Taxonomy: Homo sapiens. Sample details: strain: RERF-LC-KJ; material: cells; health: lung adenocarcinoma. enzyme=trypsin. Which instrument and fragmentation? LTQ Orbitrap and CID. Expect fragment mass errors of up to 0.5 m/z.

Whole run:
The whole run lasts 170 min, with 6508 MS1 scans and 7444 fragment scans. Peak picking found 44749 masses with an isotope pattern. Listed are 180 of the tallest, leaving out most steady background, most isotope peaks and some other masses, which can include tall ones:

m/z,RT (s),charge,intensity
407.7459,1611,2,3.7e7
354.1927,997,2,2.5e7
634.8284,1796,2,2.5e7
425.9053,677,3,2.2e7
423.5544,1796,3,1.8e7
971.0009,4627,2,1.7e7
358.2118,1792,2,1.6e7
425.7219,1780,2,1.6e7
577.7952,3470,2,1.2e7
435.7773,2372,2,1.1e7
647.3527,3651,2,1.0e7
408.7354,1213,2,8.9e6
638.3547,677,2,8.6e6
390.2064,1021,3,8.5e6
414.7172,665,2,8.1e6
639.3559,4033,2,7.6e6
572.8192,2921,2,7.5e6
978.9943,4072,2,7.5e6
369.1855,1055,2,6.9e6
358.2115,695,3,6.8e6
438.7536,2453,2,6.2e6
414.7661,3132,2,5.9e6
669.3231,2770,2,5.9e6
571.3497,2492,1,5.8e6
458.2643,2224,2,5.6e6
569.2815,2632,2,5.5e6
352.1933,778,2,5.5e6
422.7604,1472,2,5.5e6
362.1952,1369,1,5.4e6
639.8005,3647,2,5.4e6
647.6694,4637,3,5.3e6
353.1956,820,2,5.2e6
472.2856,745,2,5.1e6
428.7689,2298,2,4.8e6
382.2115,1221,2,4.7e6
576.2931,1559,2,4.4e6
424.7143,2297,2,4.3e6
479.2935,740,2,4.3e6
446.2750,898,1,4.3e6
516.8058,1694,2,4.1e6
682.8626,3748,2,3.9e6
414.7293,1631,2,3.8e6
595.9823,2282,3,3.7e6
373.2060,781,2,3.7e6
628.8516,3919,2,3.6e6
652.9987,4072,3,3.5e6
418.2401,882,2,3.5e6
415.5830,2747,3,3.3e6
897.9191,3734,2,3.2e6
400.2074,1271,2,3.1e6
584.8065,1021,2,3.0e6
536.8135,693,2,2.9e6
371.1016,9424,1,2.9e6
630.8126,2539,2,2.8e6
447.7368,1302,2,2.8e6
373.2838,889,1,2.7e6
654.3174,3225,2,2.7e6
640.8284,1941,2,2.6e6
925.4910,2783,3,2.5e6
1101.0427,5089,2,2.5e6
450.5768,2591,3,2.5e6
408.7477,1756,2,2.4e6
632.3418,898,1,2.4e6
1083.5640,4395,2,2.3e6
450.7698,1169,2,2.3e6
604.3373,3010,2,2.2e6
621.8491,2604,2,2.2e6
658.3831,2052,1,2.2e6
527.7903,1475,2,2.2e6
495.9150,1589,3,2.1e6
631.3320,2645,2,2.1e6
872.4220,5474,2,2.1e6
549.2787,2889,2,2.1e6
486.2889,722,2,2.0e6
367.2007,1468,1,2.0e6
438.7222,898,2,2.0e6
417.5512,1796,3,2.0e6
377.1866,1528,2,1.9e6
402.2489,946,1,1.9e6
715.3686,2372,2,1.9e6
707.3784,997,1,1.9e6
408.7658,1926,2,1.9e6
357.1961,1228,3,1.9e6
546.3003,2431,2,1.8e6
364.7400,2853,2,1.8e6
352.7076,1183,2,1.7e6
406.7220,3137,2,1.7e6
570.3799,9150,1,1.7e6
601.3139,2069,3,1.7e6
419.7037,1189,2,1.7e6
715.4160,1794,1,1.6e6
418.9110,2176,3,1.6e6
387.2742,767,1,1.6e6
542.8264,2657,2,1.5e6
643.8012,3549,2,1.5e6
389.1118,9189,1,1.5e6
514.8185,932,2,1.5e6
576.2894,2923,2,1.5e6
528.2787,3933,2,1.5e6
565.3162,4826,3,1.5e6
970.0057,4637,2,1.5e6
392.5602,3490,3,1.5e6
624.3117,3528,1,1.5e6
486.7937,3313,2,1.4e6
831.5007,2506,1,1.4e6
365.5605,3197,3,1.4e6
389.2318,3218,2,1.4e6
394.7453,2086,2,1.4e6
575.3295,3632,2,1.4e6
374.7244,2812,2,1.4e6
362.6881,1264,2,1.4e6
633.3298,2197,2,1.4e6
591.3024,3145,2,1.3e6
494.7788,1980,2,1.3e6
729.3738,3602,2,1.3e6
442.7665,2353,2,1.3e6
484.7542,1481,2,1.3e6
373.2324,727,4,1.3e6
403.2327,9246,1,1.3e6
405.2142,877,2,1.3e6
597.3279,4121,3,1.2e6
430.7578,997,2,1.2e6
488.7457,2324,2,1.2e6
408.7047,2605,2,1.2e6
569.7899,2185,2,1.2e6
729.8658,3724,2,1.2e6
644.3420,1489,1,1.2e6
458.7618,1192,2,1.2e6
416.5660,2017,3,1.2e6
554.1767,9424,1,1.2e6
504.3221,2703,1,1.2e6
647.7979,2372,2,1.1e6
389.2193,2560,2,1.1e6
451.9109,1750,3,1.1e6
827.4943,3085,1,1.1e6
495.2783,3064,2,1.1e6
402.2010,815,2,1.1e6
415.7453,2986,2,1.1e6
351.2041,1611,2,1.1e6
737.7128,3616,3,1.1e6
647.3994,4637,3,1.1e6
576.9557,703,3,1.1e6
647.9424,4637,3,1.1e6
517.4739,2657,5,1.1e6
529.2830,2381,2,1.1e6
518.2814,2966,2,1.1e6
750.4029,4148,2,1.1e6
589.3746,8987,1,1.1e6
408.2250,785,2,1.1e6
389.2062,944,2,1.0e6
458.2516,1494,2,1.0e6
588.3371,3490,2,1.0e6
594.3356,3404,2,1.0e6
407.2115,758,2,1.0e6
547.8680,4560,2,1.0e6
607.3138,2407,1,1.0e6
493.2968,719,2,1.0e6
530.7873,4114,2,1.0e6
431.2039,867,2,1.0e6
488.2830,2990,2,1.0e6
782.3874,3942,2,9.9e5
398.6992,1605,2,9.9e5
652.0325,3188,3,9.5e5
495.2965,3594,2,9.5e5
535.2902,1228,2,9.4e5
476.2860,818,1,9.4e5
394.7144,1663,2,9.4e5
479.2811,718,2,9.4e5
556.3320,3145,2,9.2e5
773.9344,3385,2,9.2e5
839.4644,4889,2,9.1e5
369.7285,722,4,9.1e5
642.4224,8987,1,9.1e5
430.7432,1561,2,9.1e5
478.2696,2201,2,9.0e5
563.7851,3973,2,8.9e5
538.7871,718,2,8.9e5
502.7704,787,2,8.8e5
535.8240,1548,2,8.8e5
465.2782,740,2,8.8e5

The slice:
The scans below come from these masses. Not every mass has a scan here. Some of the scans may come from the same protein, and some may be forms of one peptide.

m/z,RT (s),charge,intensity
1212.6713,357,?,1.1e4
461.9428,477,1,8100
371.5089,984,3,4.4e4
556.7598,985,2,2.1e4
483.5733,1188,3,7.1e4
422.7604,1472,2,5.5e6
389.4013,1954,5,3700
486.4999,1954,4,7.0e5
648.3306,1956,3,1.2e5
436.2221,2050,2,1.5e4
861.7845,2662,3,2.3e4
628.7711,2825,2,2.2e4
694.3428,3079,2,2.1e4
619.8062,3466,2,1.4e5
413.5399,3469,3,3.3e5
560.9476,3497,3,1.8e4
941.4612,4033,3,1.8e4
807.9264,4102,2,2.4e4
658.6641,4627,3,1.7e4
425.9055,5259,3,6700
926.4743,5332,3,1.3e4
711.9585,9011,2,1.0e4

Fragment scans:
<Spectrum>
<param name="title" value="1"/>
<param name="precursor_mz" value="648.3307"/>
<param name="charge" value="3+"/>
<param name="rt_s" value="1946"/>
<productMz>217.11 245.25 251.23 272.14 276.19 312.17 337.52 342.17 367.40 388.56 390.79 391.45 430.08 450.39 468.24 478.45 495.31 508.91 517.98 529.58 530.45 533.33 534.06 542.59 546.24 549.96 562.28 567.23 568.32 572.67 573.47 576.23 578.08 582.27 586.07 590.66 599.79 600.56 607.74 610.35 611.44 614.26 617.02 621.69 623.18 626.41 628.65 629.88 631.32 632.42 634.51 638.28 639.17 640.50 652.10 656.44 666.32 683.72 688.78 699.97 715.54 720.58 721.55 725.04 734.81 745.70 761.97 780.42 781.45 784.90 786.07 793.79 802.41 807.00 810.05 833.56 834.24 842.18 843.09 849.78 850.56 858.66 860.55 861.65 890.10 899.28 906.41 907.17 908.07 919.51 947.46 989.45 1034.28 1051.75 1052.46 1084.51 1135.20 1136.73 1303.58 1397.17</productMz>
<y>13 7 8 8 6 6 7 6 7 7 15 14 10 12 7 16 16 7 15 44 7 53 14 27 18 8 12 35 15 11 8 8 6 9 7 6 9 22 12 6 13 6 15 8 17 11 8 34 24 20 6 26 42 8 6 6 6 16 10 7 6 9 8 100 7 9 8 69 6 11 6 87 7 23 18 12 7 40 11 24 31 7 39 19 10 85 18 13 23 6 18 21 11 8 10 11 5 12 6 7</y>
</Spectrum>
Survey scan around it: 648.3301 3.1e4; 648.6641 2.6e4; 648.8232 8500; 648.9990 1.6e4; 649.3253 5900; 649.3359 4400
Annotation:
m/z 725.04: y12++
m/z 793.79: y13++
m/z 899.28: b15++
m/z 780.42: y7
m/z 533.33: y9-H2O++
m/z 529.58: y13+++
m/z 842.18: b14++
m/z 860.55: b7
m/z 567.23: y14+++
m/z 542.59: y9++
m/z 849.78: y14++
m/z 807.00: b13++
m/z 989.45: b8
m/z 861.65: b7 isotope
m/z 546.24: y5
m/z 906.41: y15++
m/z 495.31: b4 or b8++
m/z 390.79: y7++
m/z 217.11: a2
m/z 833.56: b14-H2O++
m/z 890.10: b15-H2O++
m/z 599.79: y10++ or b15+++
m/z 582.27: b9++
m/z 245.25: b2
m/z 656.44: y11++
m/z 781.45: y7 isotope
m/z 666.32: y6-NH3
m/z 614.26: b5-H2O
m/z 342.17: y6++
Shortlist:
1. MIIHHLDEC[+71.0371]PHSQALK (probable, 90%)
From: Anterior gradient protein 2 homolog (AGR2, O95994)

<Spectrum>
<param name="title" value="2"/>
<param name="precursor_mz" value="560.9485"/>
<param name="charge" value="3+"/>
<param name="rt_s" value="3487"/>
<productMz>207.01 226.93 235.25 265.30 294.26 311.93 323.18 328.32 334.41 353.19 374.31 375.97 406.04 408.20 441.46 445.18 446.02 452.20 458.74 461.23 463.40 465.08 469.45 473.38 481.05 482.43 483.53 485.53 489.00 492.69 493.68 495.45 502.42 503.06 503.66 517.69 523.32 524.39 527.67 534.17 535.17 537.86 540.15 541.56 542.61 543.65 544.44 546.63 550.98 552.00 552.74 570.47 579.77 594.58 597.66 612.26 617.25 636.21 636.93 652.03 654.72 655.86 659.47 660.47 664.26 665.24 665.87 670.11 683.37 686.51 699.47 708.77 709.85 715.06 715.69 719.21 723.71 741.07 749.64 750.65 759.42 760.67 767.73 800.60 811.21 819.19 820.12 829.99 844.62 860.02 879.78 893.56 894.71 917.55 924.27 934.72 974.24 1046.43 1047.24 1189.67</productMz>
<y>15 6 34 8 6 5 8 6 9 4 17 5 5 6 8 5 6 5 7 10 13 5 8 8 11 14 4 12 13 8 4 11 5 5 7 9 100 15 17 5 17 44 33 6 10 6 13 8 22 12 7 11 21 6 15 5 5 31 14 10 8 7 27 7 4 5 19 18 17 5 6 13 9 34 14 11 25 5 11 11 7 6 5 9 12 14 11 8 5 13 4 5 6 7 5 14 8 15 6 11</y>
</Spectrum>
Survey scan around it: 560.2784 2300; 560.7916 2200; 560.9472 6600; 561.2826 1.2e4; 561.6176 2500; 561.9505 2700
Annotation:
m/z 523.32: y4 or b10++
m/z 715.06: y13-H2O++
m/z 235.25: b2
m/z 636.21: y5
m/z 659.47: y12++
m/z 579.77: b11++
m/z 819.19: b8
m/z 749.64: y6
m/z 461.23: b4
m/z 517.69: y9++
m/z 408.20: y3
m/z 294.26: y2
Shortlist:
1. AYEPADTALLLDNM[Oxidation]K (confident, 99%)
From: Anterior gradient protein 2 homolog (AGR2, O95994)

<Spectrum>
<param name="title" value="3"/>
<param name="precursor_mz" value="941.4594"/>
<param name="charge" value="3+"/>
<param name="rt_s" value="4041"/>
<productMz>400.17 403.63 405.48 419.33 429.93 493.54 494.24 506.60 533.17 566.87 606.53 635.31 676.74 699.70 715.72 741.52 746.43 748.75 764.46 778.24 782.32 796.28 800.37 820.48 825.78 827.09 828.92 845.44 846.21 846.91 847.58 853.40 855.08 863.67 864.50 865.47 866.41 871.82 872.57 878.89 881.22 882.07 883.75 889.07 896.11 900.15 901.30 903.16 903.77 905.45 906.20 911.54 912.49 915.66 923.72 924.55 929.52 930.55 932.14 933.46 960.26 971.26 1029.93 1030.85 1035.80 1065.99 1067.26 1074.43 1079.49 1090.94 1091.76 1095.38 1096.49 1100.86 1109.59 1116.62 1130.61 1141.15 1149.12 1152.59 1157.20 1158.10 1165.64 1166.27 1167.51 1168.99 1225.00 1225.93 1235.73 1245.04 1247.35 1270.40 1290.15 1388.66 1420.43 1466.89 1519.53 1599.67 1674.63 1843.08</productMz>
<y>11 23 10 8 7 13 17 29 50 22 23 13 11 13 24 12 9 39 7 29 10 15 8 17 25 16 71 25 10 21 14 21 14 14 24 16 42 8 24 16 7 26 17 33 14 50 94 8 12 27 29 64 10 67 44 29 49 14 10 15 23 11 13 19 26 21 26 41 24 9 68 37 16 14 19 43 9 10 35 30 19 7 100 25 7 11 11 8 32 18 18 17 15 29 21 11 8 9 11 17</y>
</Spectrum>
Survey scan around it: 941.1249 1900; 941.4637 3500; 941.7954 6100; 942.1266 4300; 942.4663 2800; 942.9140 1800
Annotation:
m/z 1165.64: b23++
m/z 828.92: y15++
m/z 900.15: y7
m/z 1074.43: y20++
m/z 1095.38: b11
m/z 889.07: b19-H2O++
m/z 1388.66: y12
m/z 1035.80: b21++
m/z 845.44: b18-H2O++
m/z 1166.27: b12
m/z 825.78: b17++
m/z 864.50: y16++
m/z 1030.85: y19++
m/z 1270.40: y11-NH3
m/z 1096.49: b11 isotope
m/z 1130.61: y21++
m/z 1599.67: y14
m/z 800.37: y14++
Shortlist:
1. HTGPGILSM[+15.9949]ANAGPNTN[+0.9840]GSQFFIC[+71.0371]TAK (possible, 50%)
2. HTGPGILSM[+15.9949]ANAGPNTNGSQ[+0.9840]FFIC[+71.0371]TAK (possible, 40%)
These differ only in where the modification sits.
From: Peptidyl-prolyl cis-trans isomerase A (PPIA, P62937)

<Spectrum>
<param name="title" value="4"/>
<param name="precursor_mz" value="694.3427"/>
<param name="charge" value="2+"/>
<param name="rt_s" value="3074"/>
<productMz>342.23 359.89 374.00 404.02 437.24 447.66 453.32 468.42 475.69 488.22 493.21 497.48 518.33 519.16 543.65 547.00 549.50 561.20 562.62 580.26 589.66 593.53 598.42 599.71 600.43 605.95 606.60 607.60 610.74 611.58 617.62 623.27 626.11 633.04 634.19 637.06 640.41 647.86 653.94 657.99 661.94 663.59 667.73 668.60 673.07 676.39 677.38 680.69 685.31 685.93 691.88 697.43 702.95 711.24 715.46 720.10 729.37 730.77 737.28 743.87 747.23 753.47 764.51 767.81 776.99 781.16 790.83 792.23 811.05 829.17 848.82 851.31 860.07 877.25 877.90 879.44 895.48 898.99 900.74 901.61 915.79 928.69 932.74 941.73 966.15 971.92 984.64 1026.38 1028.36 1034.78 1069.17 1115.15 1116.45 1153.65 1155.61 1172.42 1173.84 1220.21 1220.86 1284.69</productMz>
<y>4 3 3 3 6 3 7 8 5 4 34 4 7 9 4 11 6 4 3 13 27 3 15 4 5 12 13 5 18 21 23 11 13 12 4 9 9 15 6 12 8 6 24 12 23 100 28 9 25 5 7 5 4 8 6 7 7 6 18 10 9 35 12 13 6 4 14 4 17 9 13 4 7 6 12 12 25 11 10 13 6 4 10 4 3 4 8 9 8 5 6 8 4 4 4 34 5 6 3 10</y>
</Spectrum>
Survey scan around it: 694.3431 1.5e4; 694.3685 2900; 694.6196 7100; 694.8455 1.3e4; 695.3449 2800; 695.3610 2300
Annotation:
m/z 753.47: y6
m/z 1172.42: y10
m/z 493.21: y4
m/z 895.48: b8
m/z 685.31: precursor-H2O++
m/z 606.60: y5
m/z 764.51: b7-H2O
m/z 900.74: y7
m/z 1028.36: y8
m/z 607.60: y5 isotope
m/z 1155.61: y10-NH3
m/z 1153.65: b10-NH3
m/z 488.22: b5
m/z 342.23: b4-H2O
Shortlist:
1. TNGSQFFIC[+71.0371]TAK (probable, 90%)
From: Peptidyl-prolyl cis-trans isomerase A (PPIA, P62937) (or a close relative)

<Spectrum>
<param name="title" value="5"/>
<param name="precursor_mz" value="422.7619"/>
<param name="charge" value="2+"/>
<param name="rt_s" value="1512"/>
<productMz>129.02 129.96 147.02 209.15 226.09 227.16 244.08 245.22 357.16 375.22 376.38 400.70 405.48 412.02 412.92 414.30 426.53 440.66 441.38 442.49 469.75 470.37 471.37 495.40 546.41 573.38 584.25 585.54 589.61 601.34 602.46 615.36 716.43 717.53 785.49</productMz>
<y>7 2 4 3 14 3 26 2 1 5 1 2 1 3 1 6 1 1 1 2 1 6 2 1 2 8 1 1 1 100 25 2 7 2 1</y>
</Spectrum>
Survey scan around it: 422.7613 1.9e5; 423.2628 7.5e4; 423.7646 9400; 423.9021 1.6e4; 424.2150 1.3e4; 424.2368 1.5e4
Annotation:
m/z 601.34: b5
m/z 244.08: y2
m/z 602.46: b5 isotope
m/z 226.09: y2-H2O
m/z 573.38: a5
m/z 470.37: b4
m/z 375.22: y3
m/z 147.02: y1
m/z 376.38: y3 isotope
Shortlist:
1. RVTIMPK (confident, 98%)
From: Histone H3.2 (H3C15, Q71DI3) (or a close relative)

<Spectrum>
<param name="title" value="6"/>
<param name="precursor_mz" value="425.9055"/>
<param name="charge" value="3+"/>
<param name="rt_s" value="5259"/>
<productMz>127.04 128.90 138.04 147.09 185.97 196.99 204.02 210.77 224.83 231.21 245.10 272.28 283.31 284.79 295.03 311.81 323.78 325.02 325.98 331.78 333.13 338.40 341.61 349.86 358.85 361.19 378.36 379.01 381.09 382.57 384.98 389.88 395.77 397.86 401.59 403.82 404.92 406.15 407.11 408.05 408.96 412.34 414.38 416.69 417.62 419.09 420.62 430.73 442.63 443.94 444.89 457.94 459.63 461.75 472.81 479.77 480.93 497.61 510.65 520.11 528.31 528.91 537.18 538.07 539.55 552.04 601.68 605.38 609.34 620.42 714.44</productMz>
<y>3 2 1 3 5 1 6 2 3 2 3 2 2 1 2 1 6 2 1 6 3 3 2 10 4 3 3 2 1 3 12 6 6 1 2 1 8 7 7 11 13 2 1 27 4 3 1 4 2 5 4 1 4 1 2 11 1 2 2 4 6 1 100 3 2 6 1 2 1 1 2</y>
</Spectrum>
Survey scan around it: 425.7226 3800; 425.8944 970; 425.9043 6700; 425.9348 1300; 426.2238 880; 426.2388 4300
Annotation:
m/z 537.18: b11++
m/z 408.05: b8++
m/z 349.86: b7-H2O++
m/z 204.02: y2
m/z 147.09: y1
Shortlist:
1. NSVSQISVLSGGK (probable, 90%)
From: Actin-related protein 2/3 complex subunit 1B (ARPC1B, O15143)

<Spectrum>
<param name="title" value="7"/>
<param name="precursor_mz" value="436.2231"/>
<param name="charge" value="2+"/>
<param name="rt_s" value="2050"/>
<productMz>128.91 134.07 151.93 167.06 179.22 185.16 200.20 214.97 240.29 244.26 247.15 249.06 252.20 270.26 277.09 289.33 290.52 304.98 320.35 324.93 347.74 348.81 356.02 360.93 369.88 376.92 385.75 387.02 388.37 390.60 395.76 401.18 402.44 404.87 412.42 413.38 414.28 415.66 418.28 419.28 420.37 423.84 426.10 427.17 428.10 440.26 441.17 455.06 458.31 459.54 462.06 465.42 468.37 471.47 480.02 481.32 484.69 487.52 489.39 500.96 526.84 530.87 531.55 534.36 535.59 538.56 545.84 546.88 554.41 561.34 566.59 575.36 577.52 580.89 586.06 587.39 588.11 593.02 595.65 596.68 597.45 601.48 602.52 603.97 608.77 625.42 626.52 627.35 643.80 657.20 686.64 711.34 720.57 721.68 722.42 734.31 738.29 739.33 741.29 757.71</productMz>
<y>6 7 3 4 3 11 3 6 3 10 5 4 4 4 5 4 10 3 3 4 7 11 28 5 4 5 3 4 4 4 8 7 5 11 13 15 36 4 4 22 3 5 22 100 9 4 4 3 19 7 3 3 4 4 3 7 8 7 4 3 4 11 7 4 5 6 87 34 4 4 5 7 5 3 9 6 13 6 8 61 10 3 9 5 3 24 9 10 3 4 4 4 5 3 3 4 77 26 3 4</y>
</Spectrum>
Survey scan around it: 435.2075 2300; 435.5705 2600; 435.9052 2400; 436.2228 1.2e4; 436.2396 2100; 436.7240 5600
Annotation:
m/z 427.17: precursor-H2O++
m/z 738.29: b6
m/z 414.28: b3
m/z 739.33: b6 isotope
m/z 625.42: b5
m/z 458.31: y4
m/z 626.52: b5 isotope
m/z 134.07: y1
m/z 247.15: y2
Shortlist:
1. IYHPNID (probable, 95%)
From: Ubiquitin-conjugating enzyme E2 L3 (UBE2L3, P68036) (or a close relative)

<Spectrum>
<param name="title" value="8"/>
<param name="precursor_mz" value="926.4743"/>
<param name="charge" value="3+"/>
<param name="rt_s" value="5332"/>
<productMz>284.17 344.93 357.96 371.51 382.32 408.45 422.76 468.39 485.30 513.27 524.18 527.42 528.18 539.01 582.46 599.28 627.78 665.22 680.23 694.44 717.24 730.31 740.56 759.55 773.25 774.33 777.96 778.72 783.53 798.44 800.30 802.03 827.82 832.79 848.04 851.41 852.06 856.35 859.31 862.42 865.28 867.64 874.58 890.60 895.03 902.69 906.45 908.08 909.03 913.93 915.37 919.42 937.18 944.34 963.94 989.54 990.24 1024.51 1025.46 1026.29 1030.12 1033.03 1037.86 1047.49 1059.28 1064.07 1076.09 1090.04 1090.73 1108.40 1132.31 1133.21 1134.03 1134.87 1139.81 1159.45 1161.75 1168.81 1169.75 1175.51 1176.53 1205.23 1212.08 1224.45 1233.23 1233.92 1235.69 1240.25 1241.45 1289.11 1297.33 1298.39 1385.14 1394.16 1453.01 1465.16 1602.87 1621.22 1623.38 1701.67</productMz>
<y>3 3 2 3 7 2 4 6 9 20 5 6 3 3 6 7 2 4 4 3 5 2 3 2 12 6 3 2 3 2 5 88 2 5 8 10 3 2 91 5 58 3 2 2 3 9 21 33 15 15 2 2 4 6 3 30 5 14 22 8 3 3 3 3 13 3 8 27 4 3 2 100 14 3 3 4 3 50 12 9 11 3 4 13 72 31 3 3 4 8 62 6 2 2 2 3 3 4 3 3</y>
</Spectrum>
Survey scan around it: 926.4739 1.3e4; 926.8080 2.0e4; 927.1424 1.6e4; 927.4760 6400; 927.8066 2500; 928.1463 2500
Annotation:
m/z 1133.21: y20++
m/z 802.03: y14++
m/z 1233.23: y22++
m/z 1297.33: y23++
m/z 865.28: y23+++
m/z 1168.81: y21++
m/z 908.08: y16++
m/z 989.54: y17++
m/z 1090.04: y19++
m/z 1025.46: y18++
m/z 513.27: b5
m/z 1224.45: y22-H2O++ or y22-NH3++
m/z 773.25: y13++
m/z 851.41: y15++
m/z 485.30: a5
m/z 1175.51: b11
m/z 468.39: y4
m/z 800.30: b8
m/z 1212.08: b22++
m/z 1602.87: y14
m/z 1033.03: b19++
m/z 919.42: b17++
Shortlist:
1. ALQEASEAYLVGLFEDTNLC[+71.0371]AIHAK (probable, 90%)
From: Histone H3.2 (H3C15, Q71DI3) (or a close relative)

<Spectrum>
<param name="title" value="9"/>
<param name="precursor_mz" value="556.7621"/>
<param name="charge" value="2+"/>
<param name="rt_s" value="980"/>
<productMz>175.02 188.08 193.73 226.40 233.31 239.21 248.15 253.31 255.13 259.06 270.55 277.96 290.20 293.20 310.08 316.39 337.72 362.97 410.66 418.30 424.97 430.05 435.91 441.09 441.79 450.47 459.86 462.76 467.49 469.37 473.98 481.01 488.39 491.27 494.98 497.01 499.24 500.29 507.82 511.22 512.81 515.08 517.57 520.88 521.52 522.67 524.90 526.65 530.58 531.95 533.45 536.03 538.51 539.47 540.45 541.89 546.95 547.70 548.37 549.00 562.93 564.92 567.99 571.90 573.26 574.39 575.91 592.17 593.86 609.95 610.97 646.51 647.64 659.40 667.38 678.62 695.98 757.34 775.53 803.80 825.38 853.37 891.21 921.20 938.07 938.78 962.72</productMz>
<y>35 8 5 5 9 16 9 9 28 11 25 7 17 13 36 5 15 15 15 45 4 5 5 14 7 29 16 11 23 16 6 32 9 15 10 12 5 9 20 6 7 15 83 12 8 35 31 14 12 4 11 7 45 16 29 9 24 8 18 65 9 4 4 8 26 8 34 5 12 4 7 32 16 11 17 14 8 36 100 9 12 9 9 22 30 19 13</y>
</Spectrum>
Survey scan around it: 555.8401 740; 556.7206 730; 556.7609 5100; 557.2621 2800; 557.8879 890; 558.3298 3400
Annotation:
m/z 775.53: y6
m/z 517.57: y4
m/z 418.30: y3
m/z 310.08: a2
m/z 175.02: y1
m/z 646.51: y5
m/z 467.49: b3
m/z 938.78: y7 or b7
m/z 290.20: y2
m/z 647.64: y5 isotope
Shortlist:
1. C[+71.0371]YEEVKDR (probable, 90%)
From: Cofilin-1 (CFL1, P23528)

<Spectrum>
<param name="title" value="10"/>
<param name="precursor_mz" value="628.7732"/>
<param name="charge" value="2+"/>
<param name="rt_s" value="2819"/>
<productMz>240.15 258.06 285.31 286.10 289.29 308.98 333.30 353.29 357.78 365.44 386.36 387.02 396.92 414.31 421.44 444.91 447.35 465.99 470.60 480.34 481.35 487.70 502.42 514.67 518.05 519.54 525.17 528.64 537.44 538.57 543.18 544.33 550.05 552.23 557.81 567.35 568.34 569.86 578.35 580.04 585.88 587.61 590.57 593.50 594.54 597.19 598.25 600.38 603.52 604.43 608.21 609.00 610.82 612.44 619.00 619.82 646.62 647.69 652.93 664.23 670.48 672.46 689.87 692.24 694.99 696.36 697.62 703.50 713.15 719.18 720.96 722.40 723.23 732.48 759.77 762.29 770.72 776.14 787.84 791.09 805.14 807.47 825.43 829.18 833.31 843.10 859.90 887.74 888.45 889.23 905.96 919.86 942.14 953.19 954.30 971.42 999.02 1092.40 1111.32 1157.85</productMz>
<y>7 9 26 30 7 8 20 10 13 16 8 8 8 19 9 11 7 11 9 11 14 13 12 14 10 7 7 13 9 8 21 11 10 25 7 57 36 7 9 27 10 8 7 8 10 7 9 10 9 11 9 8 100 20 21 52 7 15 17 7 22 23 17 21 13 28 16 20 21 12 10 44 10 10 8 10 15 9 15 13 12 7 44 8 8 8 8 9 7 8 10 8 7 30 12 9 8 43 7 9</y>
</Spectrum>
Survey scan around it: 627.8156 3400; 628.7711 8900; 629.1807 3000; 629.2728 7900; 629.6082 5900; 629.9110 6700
Annotation:
m/z 567.35: y4
m/z 619.82: precursor-H2O++
m/z 825.43: y6
m/z 1092.40: b8-H2O
m/z 286.10: b2-H2O
m/z 696.36: y5
m/z 543.18: b4-H2O
m/z 333.30: y2
m/z 414.31: b3-H2O
m/z 480.34: y3
m/z 807.47: y6-H2O
Shortlist:
1. EC[+71.0371]QEESFWK (probable, 90%)
From: OCIA domain-containing protein 2 (OCIAD2, Q56VL3)

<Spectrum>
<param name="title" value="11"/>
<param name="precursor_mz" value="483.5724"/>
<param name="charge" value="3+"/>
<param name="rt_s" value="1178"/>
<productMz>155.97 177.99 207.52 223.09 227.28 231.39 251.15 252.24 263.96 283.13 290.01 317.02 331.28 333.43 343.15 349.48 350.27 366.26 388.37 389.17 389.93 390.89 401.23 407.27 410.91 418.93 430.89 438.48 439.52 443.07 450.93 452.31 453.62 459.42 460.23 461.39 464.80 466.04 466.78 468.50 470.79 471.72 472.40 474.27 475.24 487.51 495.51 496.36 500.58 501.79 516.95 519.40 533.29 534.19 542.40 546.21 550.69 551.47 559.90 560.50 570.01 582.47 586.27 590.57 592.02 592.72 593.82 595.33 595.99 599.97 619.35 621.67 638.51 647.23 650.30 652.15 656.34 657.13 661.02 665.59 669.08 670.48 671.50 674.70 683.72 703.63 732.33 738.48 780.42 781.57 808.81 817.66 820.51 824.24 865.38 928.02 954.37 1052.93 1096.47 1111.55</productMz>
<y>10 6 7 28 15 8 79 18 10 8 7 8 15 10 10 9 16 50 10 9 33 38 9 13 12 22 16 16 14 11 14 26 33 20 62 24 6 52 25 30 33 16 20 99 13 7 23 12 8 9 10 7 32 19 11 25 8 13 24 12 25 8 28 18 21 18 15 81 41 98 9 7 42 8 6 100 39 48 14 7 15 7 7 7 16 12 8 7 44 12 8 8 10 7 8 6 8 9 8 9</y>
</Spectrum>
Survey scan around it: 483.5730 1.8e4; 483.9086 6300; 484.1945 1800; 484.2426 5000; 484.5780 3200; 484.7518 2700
Against scan 1, this peptide measures about 494.27 Da lighter. Shared peaks include scan 1's y5, y7, y7++, y9++ and y11++. Moved by the same mass, divided by the ion's charge: scan 1's b7 to 366.26 (b3 here), b13++ to 559.90 (b9++ here), b14++ to 595.33 (b10++ here), b15++ to 652.15 (b11++ here).
Annotation:
m/z 652.15: b11++
m/z 599.97: y10++
m/z 595.33: b10++
m/z 251.15: b2
m/z 366.26: b3
m/z 780.42: y7
m/z 656.34: y11++
m/z 390.89: y7++
m/z 452.31: b7++
m/z 546.21: y5
m/z 559.90: b9++
m/z 459.42: y4
m/z 331.28: y3
m/z 669.08: b5
m/z 781.57: y7 isotope
m/z 542.40: y9++
m/z 954.37: y8
m/z 550.69: b9-H2O++
Shortlist:
1. HLDEC[+71.0371]PHSQALK (probable, 90%)
From: Anterior gradient protein 2 homolog (AGR2, O95994)

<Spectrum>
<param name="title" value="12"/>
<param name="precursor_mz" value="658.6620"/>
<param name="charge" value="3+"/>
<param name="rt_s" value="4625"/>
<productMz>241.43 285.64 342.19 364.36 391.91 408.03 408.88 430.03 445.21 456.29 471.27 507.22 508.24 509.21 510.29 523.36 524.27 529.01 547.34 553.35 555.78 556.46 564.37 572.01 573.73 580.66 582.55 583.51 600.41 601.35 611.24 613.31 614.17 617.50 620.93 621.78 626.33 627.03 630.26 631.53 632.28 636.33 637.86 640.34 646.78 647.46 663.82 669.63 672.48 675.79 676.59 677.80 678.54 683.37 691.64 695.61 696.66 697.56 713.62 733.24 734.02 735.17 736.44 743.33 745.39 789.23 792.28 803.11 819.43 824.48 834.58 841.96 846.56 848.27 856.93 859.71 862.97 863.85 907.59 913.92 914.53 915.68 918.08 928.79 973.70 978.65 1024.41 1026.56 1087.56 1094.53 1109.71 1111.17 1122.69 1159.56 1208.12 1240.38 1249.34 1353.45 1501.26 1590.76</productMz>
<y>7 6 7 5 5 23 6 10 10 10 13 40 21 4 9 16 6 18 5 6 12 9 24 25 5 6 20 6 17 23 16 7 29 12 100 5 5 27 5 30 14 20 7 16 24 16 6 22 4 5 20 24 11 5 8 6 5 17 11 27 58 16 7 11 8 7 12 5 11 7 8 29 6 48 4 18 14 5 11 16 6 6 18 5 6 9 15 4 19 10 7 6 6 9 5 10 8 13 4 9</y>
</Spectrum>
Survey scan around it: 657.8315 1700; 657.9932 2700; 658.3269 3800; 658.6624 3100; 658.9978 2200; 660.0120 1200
Annotation: no ion series assigned
Shortlist: unidentified

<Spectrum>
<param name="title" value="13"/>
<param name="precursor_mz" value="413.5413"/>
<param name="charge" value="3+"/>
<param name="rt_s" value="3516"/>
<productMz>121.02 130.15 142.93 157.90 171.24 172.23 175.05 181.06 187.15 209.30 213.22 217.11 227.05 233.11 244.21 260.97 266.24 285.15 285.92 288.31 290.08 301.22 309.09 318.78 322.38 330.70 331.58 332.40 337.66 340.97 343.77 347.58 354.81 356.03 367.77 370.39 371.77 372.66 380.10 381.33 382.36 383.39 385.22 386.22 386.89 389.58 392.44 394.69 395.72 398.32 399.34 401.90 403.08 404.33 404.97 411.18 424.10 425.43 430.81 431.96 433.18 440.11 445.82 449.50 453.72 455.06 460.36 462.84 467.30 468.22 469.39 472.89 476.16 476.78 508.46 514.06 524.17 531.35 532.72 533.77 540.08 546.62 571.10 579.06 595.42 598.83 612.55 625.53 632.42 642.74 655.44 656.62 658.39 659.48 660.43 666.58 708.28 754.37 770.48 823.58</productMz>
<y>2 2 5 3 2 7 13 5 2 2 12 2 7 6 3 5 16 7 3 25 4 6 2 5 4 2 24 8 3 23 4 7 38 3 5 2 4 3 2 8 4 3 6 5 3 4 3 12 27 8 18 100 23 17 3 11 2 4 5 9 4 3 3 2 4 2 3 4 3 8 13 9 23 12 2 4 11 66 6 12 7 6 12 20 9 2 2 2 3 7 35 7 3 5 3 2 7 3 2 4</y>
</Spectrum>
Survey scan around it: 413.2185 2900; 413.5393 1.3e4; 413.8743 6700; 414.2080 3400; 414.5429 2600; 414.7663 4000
Annotation:
m/z 531.35: y4
m/z 354.81: b5++
m/z 288.31: y2
m/z 476.16: b7++
m/z 579.06: b4
m/z 266.24: y4++
m/z 175.05: y1
m/z 431.96: b3
m/z 708.28: b5
m/z 285.15: b2
Shortlist:
1. FHFFEDQLR (confident, 99%)
From: OCIA domain-containing protein 2 (OCIAD2, Q56VL3)

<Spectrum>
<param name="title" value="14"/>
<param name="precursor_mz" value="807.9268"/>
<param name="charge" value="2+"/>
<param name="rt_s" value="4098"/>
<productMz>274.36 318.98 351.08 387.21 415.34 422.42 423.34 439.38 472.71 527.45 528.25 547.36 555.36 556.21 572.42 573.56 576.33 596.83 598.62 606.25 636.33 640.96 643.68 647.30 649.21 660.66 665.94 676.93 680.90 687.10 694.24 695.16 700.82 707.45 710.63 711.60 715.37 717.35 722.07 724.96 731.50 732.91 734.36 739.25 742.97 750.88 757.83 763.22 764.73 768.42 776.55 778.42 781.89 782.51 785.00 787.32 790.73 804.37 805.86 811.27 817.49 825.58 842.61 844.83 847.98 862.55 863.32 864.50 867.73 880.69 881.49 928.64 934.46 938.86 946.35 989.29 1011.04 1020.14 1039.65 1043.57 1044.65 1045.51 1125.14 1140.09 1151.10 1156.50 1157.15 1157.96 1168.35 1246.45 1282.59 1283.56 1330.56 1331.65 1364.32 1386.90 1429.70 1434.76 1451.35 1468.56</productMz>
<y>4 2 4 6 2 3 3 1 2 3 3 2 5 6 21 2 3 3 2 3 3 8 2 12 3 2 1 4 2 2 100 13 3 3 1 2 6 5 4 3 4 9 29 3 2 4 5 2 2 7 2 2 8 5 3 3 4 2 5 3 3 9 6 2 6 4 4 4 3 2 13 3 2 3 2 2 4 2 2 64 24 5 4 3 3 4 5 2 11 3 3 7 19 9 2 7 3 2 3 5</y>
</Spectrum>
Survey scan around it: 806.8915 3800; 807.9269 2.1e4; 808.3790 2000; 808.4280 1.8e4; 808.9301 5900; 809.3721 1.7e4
Annotation:
m/z 1043.57: y9
m/z 734.36: y6
m/z 1044.65: y9 isotope
m/z 572.42: b5
m/z 1330.56: y11
m/z 881.49: b8
m/z 647.30: y5
m/z 1331.65: y11 isotope
m/z 768.42: b7
m/z 715.37: y12++
m/z 717.35: y6-NH3
m/z 555.36: b5-NH3
m/z 576.33: y4
m/z 1282.59: b12
m/z 1429.70: y12
m/z 1039.65: b10
m/z 573.56: b5 isotope
Shortlist:
1. GQVC[+71.0371]LPVISAENWK (probable, 90%)
From: Ubiquitin-conjugating enzyme E2 L3 (UBE2L3, P68036) (or a close relative)

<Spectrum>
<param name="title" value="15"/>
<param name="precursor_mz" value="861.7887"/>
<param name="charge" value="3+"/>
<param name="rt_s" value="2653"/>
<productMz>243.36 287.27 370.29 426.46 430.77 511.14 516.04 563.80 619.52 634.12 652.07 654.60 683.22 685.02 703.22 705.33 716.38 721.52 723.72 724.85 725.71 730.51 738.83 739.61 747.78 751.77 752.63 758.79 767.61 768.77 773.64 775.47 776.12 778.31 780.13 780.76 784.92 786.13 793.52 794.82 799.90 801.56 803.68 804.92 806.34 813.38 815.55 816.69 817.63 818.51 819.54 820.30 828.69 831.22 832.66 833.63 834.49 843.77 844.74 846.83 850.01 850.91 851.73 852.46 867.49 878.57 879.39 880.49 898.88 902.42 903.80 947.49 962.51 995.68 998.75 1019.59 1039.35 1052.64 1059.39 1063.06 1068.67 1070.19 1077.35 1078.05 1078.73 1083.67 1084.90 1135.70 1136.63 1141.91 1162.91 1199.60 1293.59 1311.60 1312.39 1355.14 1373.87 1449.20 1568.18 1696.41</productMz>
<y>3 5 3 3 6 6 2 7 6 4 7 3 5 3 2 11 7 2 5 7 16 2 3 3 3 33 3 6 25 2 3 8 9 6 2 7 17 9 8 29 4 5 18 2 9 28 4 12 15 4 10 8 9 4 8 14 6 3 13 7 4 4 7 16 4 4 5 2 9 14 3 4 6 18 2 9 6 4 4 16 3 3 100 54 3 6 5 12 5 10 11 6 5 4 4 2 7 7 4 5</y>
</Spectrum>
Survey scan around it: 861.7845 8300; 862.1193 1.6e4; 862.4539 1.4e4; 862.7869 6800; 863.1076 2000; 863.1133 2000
Compared with scan 1, the neutral mass is about 640.37 Da heavier. Shared peaks include that scan's y12++ and y14++. Shifted by that mass, divided by the ion's charge: scan 1's b9++ to 902.42 (b15++ here).
Annotation:
m/z 1077.35: y18++
m/z 751.77: b19+++
m/z 813.38: b21+++
m/z 1063.06: b18++
m/z 902.42: b15++
m/z 1135.70: b10
m/z 1162.91: b20++
m/z 1019.59: b17++ or y17-H2O++
m/z 806.34: b14-H2O++
m/z 775.47: b20+++
m/z 724.85: y12++
m/z 1083.67: y9
m/z 1136.63: b10 isotope
m/z 1311.60: y11
m/z 867.49: b8-H2O
m/z 850.01: y14++
m/z 815.55: b14++
m/z 998.75: b9
Shortlist:
1. TSNKPLMIIHHLDEC[+71.0371]PHSQALK (probable, 90%)
From: Anterior gradient protein 2 homolog (AGR2, O95994)

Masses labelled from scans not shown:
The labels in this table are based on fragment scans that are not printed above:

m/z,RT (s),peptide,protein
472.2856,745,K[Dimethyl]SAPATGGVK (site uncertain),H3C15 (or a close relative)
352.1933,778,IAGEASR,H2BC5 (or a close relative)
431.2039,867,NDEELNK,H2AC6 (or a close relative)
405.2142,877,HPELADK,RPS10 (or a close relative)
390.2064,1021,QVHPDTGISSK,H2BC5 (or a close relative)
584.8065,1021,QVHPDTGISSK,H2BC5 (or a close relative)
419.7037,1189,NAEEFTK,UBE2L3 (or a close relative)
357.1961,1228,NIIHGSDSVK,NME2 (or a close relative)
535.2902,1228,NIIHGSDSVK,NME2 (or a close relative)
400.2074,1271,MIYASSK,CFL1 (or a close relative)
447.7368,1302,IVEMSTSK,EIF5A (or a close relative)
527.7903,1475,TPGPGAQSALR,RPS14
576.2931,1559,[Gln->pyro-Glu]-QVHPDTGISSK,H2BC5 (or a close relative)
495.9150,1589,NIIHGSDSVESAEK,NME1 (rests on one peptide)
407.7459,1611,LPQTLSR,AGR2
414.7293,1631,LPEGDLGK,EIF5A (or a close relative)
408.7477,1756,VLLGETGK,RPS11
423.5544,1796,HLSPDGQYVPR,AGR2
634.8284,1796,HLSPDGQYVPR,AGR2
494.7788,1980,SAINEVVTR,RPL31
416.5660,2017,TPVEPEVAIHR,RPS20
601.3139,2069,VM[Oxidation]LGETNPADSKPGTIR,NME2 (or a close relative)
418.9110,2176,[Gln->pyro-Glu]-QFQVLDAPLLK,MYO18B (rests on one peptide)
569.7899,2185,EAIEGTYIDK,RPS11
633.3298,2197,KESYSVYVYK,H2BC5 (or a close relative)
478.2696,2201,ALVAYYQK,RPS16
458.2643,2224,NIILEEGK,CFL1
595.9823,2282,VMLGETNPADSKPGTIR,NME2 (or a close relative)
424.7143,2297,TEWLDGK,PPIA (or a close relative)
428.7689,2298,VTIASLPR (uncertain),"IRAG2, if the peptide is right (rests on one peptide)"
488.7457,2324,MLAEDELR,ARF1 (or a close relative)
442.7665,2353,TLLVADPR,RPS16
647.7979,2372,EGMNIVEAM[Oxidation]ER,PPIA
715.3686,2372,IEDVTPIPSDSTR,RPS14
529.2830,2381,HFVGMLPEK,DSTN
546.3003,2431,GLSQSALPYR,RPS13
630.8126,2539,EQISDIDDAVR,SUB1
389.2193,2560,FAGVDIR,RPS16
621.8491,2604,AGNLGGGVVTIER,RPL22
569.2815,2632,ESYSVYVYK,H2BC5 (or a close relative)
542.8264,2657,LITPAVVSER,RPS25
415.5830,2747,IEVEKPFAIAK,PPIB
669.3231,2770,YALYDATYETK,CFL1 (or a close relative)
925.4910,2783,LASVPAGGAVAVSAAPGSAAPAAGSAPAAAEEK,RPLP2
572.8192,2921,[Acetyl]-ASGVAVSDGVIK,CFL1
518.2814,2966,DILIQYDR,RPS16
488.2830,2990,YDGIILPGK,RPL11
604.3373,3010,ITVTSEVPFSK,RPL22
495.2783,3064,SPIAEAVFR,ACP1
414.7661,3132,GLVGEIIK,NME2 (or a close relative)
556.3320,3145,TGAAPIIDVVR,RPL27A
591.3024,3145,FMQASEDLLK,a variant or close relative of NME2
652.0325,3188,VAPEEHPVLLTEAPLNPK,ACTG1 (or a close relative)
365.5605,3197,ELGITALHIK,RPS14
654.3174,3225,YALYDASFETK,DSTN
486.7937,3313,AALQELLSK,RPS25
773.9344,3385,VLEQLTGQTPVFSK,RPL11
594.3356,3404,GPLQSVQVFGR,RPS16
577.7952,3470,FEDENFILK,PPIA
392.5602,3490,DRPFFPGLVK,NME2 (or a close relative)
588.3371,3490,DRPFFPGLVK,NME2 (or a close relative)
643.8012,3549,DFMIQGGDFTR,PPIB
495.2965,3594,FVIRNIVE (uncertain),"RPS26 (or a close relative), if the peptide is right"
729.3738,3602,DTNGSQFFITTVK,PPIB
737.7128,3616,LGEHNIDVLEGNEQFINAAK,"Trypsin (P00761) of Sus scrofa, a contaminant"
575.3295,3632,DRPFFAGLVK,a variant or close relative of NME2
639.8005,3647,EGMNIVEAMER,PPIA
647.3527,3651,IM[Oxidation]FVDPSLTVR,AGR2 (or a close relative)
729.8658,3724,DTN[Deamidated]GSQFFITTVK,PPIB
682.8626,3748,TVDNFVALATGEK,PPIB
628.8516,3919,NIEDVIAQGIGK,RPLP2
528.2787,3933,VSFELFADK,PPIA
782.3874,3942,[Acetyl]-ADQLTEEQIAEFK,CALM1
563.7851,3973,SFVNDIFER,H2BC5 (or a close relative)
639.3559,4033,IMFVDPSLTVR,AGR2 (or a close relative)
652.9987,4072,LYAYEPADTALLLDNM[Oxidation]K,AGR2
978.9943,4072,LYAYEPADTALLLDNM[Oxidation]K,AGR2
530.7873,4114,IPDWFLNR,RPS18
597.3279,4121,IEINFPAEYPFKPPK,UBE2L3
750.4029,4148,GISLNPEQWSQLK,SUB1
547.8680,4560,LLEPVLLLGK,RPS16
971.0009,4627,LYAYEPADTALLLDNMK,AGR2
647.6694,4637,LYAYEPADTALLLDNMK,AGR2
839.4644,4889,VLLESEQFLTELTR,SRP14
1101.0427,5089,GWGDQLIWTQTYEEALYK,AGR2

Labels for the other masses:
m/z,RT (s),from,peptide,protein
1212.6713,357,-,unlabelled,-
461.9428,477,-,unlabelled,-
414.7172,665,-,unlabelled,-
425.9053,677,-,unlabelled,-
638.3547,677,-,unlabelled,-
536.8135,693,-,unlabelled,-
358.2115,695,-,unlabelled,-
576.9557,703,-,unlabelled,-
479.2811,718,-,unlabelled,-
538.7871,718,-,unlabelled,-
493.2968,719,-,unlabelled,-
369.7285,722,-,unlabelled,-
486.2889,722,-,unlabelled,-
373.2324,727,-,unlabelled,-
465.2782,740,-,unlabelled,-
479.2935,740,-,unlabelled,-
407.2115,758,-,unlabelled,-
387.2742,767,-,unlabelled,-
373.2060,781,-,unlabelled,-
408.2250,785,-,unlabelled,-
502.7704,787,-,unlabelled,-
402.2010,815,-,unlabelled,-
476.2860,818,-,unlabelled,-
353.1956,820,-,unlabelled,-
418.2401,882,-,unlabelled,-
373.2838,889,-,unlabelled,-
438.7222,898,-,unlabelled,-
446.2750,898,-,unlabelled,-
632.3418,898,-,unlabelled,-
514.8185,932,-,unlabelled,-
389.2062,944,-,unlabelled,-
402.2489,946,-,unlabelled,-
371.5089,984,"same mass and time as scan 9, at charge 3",C[+71.0371]YEEVKDR,CFL1
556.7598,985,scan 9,C[+71.0371]YEEVKDR,CFL1
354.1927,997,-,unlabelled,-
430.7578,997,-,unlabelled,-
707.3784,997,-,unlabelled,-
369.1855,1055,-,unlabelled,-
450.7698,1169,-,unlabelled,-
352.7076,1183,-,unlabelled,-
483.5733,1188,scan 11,HLDEC[+71.0371]PHSQALK,AGR2
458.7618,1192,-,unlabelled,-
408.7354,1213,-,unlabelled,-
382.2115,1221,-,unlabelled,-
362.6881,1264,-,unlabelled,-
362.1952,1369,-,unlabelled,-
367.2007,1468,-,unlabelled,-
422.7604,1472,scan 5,RVTIMPK,H3C15 (or a close relative)
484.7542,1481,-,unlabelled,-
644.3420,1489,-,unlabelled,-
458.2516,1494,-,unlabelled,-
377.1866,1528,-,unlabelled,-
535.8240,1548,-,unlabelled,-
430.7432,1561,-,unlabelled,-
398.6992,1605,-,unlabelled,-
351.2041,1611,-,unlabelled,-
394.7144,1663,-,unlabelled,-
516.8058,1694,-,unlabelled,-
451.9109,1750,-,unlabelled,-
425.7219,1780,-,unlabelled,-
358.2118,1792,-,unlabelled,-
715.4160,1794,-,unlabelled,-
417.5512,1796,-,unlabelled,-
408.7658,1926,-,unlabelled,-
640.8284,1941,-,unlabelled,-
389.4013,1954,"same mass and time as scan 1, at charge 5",MIIHHLDEC[+71.0371]PHSQALK,AGR2
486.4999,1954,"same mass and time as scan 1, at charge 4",MIIHHLDEC[+71.0371]PHSQALK,AGR2
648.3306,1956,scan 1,MIIHHLDEC[+71.0371]PHSQALK,AGR2
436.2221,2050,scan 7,IYHPNID,UBE2L3 (or a close relative)
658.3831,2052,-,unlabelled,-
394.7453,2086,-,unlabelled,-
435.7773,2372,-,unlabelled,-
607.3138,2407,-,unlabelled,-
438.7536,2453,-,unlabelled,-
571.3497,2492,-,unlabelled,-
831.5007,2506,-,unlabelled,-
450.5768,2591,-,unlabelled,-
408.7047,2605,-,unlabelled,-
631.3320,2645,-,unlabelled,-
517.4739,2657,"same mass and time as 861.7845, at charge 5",TSNKPLMIIHHLDEC[+71.0371]PHSQALK,AGR2
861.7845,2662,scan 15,TSNKPLMIIHHLDEC[+71.0371]PHSQALK,AGR2
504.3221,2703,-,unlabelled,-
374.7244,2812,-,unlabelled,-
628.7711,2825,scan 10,EC[+71.0371]QEESFWK,OCIAD2
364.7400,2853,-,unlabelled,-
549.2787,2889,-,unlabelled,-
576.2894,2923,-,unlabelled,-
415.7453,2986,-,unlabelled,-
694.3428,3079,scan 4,TNGSQFFIC[+71.0371]TAK,PPIA (or a close relative)
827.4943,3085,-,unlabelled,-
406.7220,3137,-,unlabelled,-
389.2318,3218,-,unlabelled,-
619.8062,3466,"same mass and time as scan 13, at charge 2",FHFFEDQLR,OCIAD2
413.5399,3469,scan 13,FHFFEDQLR,OCIAD2
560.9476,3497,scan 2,AYEPADTALLLDNM[Oxidation]K,AGR2
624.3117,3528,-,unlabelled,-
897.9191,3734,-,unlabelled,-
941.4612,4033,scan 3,HTGPGILSM[+15.9949]ANAGPNTN[+0.9840]GSQFFIC[+71.0371]TAK (site uncertain),PPIA
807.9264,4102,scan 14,GQVC[+71.0371]LPVISAENWK,UBE2L3 (or a close relative)
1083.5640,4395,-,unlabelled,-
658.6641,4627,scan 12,unlabelled,-
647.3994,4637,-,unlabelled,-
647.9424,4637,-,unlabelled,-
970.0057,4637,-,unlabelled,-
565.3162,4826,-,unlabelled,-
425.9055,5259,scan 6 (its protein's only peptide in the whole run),NSVSQISVLSGGK,ARPC1B (rests on one peptide)
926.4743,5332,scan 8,ALQEASEAYLVGLFEDTNLC[+71.0371]AIHAK,H3C15 (or a close relative)
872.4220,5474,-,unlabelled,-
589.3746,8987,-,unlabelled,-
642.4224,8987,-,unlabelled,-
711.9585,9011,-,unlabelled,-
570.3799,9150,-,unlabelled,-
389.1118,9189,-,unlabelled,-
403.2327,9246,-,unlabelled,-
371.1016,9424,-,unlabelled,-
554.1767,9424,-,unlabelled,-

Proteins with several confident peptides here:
- Scans 1, 2, 11 and 15: 4 peptides of Anterior gradient protein 2 homolog (AGR2, O95994). These scans cover residues 67-88 and 151-165 of its 175 residues.
- Scans 3 and 4: 2 peptides of Peptidyl-prolyl cis-trans isomerase A (PPIA, P62937). These scans cover residues 92-118 of its 165 residues. 1 of the peptides could also come from a close relative.
- Scans 5 and 8: 2 peptides of Histone H3.2 (H3C15, Q71DI3). These scans cover residues 92-123 of its 136 residues. Each could also come from a close relative.
- Scans 7 and 14: 2 peptides of Ubiquitin-conjugating enzyme E2 L3 (UBE2L3, P68036). These scans cover residues 74-80 and 83-96 of its 154 residues. Each could also come from a close relative.
- Scans 10 and 13: 2 peptides of OCIA domain-containing protein 2 (OCIAD2, Q56VL3). These scans cover residues 45-53 and 110-118 of its 154 residues.